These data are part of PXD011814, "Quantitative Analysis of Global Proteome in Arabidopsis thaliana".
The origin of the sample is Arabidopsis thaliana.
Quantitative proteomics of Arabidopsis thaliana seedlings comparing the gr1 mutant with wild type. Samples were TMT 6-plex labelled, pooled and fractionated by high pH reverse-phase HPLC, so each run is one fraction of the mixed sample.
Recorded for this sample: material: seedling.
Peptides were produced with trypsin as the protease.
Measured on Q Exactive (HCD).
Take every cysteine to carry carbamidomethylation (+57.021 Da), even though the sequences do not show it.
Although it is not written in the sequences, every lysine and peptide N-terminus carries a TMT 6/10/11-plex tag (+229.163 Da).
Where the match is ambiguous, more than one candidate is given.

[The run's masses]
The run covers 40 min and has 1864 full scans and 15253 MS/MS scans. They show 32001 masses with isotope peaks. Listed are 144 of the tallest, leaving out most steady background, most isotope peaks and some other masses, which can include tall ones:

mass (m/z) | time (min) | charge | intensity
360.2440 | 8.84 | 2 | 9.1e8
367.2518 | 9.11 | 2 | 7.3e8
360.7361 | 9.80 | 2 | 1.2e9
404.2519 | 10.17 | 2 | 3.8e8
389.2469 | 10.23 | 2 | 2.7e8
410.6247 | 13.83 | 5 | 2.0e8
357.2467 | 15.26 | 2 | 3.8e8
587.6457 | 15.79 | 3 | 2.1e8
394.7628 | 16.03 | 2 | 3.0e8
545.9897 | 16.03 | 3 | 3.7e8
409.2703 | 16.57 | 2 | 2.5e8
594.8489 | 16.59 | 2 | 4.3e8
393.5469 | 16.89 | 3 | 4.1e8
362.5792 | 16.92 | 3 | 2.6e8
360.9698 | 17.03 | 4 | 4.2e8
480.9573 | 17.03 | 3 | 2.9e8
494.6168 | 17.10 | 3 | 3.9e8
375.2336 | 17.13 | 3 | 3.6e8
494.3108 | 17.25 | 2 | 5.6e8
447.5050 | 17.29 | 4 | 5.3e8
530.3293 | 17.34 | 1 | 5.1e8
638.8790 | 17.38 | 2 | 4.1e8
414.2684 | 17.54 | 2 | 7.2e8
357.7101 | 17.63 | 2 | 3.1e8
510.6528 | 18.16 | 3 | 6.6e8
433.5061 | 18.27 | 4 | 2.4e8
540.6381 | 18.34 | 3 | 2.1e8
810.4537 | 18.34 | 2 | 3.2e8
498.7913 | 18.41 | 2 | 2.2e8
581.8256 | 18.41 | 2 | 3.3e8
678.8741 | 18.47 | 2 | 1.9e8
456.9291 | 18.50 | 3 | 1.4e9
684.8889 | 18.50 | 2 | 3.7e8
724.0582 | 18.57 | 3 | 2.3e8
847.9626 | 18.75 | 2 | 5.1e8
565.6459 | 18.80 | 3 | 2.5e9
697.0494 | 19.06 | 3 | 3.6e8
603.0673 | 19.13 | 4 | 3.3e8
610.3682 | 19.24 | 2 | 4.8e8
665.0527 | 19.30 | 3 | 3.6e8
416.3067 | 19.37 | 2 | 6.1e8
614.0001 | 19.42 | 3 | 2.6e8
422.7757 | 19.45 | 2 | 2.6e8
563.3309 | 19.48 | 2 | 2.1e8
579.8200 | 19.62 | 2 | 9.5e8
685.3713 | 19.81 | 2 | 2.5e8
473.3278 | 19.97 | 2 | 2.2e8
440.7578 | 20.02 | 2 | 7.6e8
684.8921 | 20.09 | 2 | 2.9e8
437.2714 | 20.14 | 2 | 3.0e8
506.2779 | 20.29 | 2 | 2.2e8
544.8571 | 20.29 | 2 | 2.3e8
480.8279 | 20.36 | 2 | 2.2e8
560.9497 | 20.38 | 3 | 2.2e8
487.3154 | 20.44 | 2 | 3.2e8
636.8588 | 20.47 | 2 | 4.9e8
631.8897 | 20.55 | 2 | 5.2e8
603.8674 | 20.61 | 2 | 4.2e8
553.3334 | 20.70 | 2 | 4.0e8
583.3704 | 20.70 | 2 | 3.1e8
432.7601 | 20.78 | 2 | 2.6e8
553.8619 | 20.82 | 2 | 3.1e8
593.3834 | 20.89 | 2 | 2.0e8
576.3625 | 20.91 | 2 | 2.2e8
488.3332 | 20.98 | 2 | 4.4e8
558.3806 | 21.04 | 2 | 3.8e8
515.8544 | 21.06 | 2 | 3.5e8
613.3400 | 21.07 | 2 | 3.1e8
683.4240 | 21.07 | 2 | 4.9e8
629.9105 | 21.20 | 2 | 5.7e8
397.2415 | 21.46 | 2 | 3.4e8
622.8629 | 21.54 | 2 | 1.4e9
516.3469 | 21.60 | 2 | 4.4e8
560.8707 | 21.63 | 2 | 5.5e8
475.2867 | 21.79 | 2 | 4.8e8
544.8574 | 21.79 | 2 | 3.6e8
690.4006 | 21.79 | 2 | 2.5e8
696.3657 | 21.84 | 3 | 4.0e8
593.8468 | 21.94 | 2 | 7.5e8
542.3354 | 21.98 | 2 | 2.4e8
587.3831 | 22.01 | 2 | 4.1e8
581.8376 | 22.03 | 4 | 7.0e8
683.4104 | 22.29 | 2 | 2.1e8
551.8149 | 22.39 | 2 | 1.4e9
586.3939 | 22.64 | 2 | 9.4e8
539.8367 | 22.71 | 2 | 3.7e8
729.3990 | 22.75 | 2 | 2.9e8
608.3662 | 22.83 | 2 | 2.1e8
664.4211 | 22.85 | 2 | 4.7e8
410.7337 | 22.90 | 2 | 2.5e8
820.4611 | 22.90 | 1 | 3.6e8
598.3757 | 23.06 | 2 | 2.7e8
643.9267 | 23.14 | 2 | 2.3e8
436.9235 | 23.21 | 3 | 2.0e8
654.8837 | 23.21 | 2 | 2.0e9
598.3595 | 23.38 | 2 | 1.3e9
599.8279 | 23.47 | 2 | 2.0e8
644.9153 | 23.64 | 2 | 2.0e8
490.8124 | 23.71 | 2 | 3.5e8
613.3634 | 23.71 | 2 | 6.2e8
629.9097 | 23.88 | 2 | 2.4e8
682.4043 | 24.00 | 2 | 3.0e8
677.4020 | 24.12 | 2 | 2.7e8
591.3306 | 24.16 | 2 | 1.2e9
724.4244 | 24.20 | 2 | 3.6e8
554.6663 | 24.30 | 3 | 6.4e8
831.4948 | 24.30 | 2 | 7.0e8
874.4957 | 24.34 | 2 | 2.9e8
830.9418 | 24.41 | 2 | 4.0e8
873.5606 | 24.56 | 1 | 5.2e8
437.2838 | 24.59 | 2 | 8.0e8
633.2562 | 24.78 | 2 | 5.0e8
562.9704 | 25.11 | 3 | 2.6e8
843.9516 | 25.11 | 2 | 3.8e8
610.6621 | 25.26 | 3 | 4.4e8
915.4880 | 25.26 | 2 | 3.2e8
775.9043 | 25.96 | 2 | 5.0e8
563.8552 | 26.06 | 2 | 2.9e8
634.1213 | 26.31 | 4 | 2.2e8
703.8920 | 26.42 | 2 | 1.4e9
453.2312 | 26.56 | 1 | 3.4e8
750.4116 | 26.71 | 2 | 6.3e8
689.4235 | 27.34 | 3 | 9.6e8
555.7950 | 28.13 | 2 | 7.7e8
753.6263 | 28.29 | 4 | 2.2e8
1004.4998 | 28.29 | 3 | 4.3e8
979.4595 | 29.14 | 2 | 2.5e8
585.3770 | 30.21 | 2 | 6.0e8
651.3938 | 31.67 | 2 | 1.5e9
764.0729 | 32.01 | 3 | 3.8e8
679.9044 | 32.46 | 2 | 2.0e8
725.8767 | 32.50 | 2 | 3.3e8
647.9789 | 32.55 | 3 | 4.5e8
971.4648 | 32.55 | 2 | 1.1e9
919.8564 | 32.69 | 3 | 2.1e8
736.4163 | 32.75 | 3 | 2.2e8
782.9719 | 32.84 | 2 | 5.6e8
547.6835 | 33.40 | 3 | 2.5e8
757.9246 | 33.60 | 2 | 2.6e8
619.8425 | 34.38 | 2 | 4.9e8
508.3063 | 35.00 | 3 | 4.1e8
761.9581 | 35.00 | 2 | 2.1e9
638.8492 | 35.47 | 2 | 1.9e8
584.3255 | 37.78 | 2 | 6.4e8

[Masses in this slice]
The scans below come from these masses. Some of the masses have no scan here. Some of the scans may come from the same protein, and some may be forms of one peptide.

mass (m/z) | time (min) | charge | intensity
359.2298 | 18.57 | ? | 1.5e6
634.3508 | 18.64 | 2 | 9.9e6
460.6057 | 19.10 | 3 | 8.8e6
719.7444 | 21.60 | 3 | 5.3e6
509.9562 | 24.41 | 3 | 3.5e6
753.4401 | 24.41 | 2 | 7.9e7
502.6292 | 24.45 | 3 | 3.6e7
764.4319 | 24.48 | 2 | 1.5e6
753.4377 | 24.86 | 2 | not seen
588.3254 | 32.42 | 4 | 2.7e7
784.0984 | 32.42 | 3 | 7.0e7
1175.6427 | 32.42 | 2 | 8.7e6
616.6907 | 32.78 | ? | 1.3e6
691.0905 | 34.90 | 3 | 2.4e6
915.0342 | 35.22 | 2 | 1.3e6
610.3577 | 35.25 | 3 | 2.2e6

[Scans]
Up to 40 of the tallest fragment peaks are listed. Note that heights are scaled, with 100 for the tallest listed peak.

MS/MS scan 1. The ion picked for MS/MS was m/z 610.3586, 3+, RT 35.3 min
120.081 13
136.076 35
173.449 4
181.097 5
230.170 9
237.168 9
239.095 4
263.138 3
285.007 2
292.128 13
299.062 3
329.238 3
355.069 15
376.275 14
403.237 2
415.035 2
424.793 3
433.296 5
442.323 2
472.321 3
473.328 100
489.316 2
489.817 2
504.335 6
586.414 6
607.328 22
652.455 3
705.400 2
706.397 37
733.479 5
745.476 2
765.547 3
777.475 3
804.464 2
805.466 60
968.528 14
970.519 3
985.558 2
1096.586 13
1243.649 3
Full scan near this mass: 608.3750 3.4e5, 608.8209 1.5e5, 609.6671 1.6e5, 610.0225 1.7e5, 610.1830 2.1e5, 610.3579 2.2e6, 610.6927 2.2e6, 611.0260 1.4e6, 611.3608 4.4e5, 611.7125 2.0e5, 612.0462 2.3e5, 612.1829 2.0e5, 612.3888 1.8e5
Ranking:
* VYDVVYQFIPK - confident, 99%
From: Bet v I/Major latex protein domain-containing protein (At4g23680, A0A178V4S8)
Annotation: 120.081 immonium F; 136.076 immonium Y; 230.170 cleaved tag; 237.168 y2^2; 263.138 int. VY; 292.128 int. YQ; 329.238 b1; 376.275 y1; 473.328 y2; 586.414 y3; 607.328 b3; 706.397 b4; 733.479 y4; 777.475 a5; 805.466 b5; 968.528 b6; 1096.586 b7; 1243.649 b8

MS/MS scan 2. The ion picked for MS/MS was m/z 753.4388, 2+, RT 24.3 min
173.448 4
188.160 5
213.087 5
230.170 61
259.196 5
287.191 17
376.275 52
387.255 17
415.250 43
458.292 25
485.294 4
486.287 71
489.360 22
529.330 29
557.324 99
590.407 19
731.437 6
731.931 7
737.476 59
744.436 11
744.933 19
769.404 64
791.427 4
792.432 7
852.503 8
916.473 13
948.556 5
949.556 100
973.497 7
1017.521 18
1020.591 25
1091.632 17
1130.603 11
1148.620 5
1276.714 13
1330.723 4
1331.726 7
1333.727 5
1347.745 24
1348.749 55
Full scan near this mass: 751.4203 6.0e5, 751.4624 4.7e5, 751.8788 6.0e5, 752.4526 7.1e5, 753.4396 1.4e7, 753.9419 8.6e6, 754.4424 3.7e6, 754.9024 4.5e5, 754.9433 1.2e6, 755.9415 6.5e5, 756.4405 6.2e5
Ranking:
* GQAAPDFTLK - confident, 99%
From: Peroxiredoxin Q, chloroplastic (PRXQ, Q9LU86)
Annotation: 213.087 int. PD; 230.170 cleaved tag; 259.196 a1; 287.191 b1; 376.275 y1; 387.255 a2; 415.250 b2; 458.292 a3; 486.287 b3; 489.360 y2; 529.330 a4; 557.324 b4; 590.407 y3; 737.476 y4; 744.436 prec-H2O^2; 744.933 prec-NH3^2; 769.404 b6; 852.503 y5; 916.473 b7; 949.556 y6; 1017.521 b8; 1020.591 y7; 1091.632 y8; 1130.603 b9

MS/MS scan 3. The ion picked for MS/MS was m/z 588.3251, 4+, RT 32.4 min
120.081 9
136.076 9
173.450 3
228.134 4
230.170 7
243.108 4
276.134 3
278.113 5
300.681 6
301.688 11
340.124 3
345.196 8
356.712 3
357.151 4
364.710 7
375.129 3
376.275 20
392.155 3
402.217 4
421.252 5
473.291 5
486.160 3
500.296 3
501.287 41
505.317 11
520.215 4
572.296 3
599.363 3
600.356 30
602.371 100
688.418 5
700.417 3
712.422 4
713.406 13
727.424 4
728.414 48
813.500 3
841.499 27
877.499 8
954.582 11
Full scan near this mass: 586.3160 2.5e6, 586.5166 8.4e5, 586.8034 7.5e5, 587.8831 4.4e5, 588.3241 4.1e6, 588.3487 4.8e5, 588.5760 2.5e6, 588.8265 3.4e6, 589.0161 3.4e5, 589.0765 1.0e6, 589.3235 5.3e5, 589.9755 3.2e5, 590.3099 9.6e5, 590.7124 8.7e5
Ranking:
* N(+0.98)GVVQLIYNNQFQPEK - confident, 99%
From: Peroxiredoxin Q, chloroplastic (PRXQ, Q9LU86)
Annotation: 120.081 immonium F; 136.076 immonium Y; 228.134 int. VQ; 230.170 cleaved tag; 243.108 int. NQ; 276.134 int. QF; 278.113 int. YN; 301.688 y3^2; 345.196 b1; 356.712 y4-H2O^2; 357.151 int. NNQ; 376.275 y1; 392.155 int. YNN; 402.217 b2; 473.291 a3; 501.287 b3; 505.317 y2; 520.215 int. YNNQ; 600.356 b4; 602.371 y3; 700.417 a5; 712.422 y4-H2O; 713.406 y4-NH3; 728.414 b5; 813.500 a6; 841.499 b6; 877.499 y5; 954.582 b7

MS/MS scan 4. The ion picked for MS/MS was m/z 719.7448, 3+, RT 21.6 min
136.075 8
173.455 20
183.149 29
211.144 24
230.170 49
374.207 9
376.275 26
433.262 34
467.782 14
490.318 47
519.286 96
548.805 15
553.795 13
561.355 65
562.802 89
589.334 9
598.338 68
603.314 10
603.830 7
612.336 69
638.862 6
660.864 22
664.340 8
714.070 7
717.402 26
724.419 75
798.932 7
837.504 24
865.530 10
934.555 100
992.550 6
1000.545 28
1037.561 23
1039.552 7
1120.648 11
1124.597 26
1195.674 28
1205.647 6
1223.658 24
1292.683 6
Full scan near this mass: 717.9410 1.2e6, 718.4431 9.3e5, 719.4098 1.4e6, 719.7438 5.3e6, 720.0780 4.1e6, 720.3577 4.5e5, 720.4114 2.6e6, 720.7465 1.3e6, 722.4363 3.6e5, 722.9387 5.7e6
Ranking:
* YKDGDSVPLYANK - confident, 99%
From: Transmembrane 9 superfamily member 3 (TMN3, Q9ZPS7)
Annotation: 136.075 immonium Y; 183.149 int. PL-CO; 211.144 int. PL; 230.170 cleaved tag; 374.207 int. PLY; 376.275 y1; 433.262 b3^2; 467.782 y6^2; 490.318 y2; 519.286 b5^2; 553.795 b6-H2O^2; 561.355 y3; 562.802 b6^2; 603.830 b7-NH3^2; 612.336 b7^2; 660.864 b8^2; 714.070 prec-NH3^3; 717.402 b9^2; 724.419 y4; 798.932 b10^2; 837.504 y5; 934.555 y6; 1037.561 b5; 1120.648 y8; 1124.597 b6; 1195.674 a7; 1205.647 b7-H2O; 1223.658 b7

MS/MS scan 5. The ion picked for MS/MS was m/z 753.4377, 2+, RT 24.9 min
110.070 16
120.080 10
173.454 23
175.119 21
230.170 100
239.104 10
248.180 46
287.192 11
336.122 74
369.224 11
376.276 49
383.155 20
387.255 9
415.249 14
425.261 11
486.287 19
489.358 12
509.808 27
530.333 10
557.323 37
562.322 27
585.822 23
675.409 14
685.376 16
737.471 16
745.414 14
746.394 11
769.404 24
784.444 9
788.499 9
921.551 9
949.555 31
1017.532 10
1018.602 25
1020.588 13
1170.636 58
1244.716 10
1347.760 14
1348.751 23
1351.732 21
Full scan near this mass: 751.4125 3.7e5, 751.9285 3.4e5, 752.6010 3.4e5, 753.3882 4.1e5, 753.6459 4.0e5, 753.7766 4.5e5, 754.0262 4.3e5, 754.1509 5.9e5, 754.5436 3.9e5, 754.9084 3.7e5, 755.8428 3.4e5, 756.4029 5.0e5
The same precursor as scan 2. The peaks in common include that scan's b4, b6, b8, y1, y2, y4, y6 and y7.
Ranking:
* GQAAPDFTLK - confident, 99%
From: Peroxiredoxin Q, chloroplastic (PRXQ, Q9LU86)
Annotation: 120.080 immonium F; 230.170 cleaved tag; 287.192 b1; 376.276 y1; 387.255 a2; 415.249 b2; 486.287 b3; 489.358 y2; 557.323 b4; 737.471 y4; 769.404 b6; 949.555 y6; 1017.532 b8; 1020.588 y7

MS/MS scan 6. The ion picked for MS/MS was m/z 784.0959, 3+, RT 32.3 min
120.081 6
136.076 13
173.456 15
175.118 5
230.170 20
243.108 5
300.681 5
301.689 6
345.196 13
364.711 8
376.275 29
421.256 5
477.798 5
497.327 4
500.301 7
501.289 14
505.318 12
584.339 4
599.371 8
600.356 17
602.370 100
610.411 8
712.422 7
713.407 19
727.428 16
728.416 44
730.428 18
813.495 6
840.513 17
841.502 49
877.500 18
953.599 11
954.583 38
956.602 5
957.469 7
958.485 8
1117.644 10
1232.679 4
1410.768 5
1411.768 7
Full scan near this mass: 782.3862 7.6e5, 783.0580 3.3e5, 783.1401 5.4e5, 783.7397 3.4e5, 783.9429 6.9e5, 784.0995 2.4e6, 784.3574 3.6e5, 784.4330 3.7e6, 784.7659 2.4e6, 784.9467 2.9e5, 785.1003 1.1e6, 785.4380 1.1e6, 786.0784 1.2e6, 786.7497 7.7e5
Same neutral mass as scan 3, in a different charge state and at about the same time. The peaks in common include that scan's b5, b6, b7, y1, y2, y3, y3^2 and y5.
Ranking:
* N(+0.98)GVVQLIYNNQFQPEK - confident, 99%
From: Peroxiredoxin Q, chloroplastic (PRXQ, Q9LU86)
Annotation: 120.081 immonium F; 136.076 immonium Y; 230.170 cleaved tag; 243.108 int. NQ; 301.689 y3^2; 345.196 b1; 376.275 y1; 501.289 b3; 505.318 y2; 600.356 b4; 602.370 y3; 712.422 y4-H2O; 713.407 y4-NH3; 728.416 b5; 730.428 y4; 841.502 b6; 877.500 y5; 954.583 b7; 1117.644 b8

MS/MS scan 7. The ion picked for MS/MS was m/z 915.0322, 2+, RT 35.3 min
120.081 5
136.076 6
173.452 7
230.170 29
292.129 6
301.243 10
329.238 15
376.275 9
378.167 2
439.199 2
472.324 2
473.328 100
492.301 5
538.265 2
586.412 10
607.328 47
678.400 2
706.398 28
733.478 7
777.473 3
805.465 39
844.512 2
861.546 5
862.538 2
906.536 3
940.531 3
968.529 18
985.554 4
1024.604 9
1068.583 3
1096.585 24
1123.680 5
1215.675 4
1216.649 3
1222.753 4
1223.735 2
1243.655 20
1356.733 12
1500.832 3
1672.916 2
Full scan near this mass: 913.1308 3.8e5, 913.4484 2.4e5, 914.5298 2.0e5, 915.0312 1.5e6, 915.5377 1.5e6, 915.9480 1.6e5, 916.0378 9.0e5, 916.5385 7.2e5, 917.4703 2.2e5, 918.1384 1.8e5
The same neutral mass as scan 1, at another charge and at about the same time. Shared peaks include scan 1's b5, b6, b7, b8, y1, y2, y3 and y4.
Ranking:
* VYDVVYQFIPK - confident, 99%
From: Bet v I/Major latex protein domain-containing protein (At4g23680, A0A178V4S8)
Annotation: 120.081 immonium F; 136.076 immonium Y; 230.170 cleaved tag; 292.129 int. YQ; 301.243 a1; 329.238 b1; 376.275 y1; 378.167 int. YDV; 439.199 int. YQF; 473.328 y2; 492.301 b2; 538.265 int. VYQF; 586.412 y3; 607.328 b3; 678.400 a4; 706.398 b4; 733.478 y4; 777.473 a5; 805.465 b5; 844.512 y5-NH3; 861.546 y5; 940.531 a6; 968.529 b6; 1024.604 y6; 1096.585 b7; 1123.680 y7; 1243.655 b8; 1356.733 b9; 1500.832 y10

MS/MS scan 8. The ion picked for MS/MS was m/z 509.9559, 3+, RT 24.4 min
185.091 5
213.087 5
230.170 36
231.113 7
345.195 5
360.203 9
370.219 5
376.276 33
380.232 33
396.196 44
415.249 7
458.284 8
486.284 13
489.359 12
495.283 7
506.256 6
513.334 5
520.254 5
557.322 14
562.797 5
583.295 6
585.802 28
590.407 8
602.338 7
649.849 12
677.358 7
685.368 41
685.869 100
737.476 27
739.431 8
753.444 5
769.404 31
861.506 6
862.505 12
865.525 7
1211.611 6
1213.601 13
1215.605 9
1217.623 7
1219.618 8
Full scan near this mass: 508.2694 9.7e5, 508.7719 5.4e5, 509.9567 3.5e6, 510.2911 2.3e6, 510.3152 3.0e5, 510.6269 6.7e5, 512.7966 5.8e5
Against scan 2, this peptide measures about 21.98 Da heavier. Shared peaks include that scan's b2, b3, b4, y1, y2, y3 and y4.
Ranking:
* GQAAPDFTLK + a sodium ion in place of a proton (+21.982 Da) (site open) - fairly confident, 90%
From: Peroxiredoxin Q, chloroplastic (PRXQ, Q9LU86)
Annotation: 230.170 cleaved tag; 376.276 y1; 415.249 b2; 486.284 b3; 489.359 y2; 557.322 b4; 590.407 y3; 737.476 y4

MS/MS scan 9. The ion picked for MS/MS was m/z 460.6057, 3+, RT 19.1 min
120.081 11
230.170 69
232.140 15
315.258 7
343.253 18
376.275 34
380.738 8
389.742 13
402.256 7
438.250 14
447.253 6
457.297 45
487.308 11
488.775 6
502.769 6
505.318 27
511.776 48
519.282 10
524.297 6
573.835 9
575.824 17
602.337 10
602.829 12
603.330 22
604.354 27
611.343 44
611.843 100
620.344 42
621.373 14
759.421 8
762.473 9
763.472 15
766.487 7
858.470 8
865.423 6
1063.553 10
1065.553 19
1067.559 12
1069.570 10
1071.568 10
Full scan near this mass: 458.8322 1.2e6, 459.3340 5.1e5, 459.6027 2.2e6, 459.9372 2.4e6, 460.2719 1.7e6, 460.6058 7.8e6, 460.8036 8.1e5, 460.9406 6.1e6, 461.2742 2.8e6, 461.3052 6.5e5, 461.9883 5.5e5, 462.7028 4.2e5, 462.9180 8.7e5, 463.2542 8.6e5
Ranking:
* LNFRDEK - confident, 99%
From: Transmembrane 9 superfamily member 3 (TMN3, Q9ZPS7) (or a close relative)
Annotation: 120.081 immonium F; 230.170 cleaved tag; 315.258 a1; 343.253 b1; 376.275 y1; 380.738 b4^2; 438.250 b5^2; 457.297 b2; 487.308 y2-H2O; 502.769 b6^2; 505.318 y2; 519.282 y6^2; 602.337 y3-H2O; 620.344 y3; 759.421 y4-NH3; 858.470 b5-NH3

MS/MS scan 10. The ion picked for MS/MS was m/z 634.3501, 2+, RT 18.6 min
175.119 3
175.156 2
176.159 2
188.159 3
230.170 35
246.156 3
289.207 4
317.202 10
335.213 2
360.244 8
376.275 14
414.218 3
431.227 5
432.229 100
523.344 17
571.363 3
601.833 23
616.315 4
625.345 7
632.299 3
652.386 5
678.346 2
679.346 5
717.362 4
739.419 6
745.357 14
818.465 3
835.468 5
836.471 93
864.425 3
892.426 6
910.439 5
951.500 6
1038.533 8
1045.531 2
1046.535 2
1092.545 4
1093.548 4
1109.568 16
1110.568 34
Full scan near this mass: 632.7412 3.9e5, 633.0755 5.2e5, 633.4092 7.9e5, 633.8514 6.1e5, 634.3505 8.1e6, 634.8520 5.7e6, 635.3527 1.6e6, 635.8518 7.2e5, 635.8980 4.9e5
Ranking:
* SDPSEFK - confident, 99%
From: Transmembrane 9 superfamily member 3 (TMN3, Q9ZPS7) (or a close relative)
Annotation: 230.170 cleaved tag; 289.207 a1; 317.202 b1; 376.275 y1; 414.218 b2-H2O; 432.229 b2; 523.344 y2; 616.315 b4; 625.345 prec-H2O^2; 652.386 y3; 717.362 a5; 739.419 y4; 745.357 b5; 818.465 y5-H2O; 836.471 y5; 864.425 a6; 892.426 b6; 951.500 y6

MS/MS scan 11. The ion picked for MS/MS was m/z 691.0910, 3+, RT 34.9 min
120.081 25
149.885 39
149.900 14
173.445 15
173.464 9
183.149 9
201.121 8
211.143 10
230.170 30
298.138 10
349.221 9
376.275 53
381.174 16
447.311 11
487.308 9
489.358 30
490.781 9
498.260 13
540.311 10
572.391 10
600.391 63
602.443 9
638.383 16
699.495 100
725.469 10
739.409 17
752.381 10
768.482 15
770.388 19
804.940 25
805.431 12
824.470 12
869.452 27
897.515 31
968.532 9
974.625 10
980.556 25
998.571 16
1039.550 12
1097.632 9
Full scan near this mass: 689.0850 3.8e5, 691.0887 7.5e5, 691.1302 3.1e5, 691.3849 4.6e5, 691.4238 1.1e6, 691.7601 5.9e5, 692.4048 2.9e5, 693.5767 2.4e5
Ranking:
* LSGLPAETVFQPLLK - confident, 99%
From: hypothetical protein (AT9943_LOCUS4660, A0A7G2E065)
Annotation: 120.081 immonium F; 183.149 int. LP-CO; 211.143 int. LP; 230.170 cleaved tag; 298.138 int. PAE; 376.275 y1; 487.308 b3; 489.358 y2; 572.391 a4; 600.391 b4; 602.443 y3; 699.495 y4; 768.482 b6; 897.515 b7; 974.625 y6; 980.556 b8-H2O; 998.571 b8; 1097.632 b9

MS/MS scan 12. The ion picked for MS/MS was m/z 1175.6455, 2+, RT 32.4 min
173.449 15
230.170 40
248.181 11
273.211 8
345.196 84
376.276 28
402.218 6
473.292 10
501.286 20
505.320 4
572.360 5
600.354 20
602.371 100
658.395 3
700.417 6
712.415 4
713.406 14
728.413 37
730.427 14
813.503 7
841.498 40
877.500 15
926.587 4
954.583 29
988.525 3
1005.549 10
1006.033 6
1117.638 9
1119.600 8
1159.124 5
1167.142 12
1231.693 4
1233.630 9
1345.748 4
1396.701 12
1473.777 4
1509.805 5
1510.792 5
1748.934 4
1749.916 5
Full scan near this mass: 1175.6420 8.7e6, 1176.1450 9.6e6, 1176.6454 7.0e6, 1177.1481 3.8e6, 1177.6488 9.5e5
Same neutral mass as scan 3, at another charge and at about the same time. The peaks in common include scan 3's b4, b5, b6, b7, y1, y2, y3 and y5.
Ranking:
* N(+0.98)GVVQLIYNNQFQPEK - confident, 99%
From: Peroxiredoxin Q, chloroplastic (PRXQ, Q9LU86)
Annotation: 230.170 cleaved tag; 345.196 b1; 376.276 y1; 402.218 b2; 473.292 a3; 501.286 b3; 505.320 y2; 572.360 a4; 600.354 b4; 602.371 y3; 700.417 a5; 712.415 y4-H2O; 713.406 y4-NH3; 728.413 b5; 730.427 y4; 813.503 a6; 841.498 b6; 877.500 y5; 926.587 a7; 954.583 b7; 988.525 y6-NH3; 1005.549 y6; 1117.638 b8; 1119.600 y7; 1167.142 prec-NH3^2; 1231.693 b9; 1233.630 y8; 1345.748 b10; 1396.701 y9; 1473.777 b11; 1509.805 y10; 1748.934 b13

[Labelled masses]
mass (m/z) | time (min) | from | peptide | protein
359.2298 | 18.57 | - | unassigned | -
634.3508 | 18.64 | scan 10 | SDPSEFK | TMN3 (or a close relative)
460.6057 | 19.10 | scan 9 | LNFRDEK | TMN3 (or a close relative)
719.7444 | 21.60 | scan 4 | YKDGDSVPLYANK | TMN3
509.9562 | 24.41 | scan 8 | GQAAPDFTLK plus a sodium ion in place of a proton (+21.982 Da), site not determined | PRXQ
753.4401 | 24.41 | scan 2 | GQAAPDFTLK | PRXQ
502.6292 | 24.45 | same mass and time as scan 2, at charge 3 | GQAAPDFTLK | PRXQ
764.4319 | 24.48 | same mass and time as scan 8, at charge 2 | GQAAPDFTLK plus a sodium ion in place of a proton (+21.982 Da), site not determined | PRXQ
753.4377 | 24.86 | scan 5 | GQAAPDFTLK | PRXQ
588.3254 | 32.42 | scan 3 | N(+0.98)GVVQLIYNNQFQPEK | PRXQ
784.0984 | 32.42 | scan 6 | N(+0.98)GVVQLIYNNQFQPEK | PRXQ
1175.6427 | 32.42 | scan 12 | N(+0.98)GVVQLIYNNQFQPEK | PRXQ
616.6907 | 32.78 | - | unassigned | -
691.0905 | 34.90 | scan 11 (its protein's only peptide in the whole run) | LSGLPAETVFQPLLK | hypothetical protein (A0A7G2E065) (rests on one peptide)
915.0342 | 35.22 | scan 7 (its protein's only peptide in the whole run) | VYDVVYQFIPK | Bet v I/Major latex protein domain-containing protein (A0A178V4S8) (rests on one peptide)
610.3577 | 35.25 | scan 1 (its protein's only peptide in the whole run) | VYDVVYQFIPK | Bet v I/Major latex protein domain-containing protein (A0A178V4S8) (rests on one peptide)

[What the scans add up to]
- Scans 2, 3, 5, 6, 8 and 12: 2 peptides of Peroxiredoxin Q, chloroplastic (PRXQ, Q9LU86). These scans cover residues 72-81 and 189-204 of its 216 residues.
- Scans 4, 9 and 10: 3 peptides of Transmembrane 9 superfamily member 3 (TMN3, Q9ZPS7). These scans cover residues 31-43, 90-96 and 146-152 of its 592 residues. 2 of the peptides could also come from a close relative.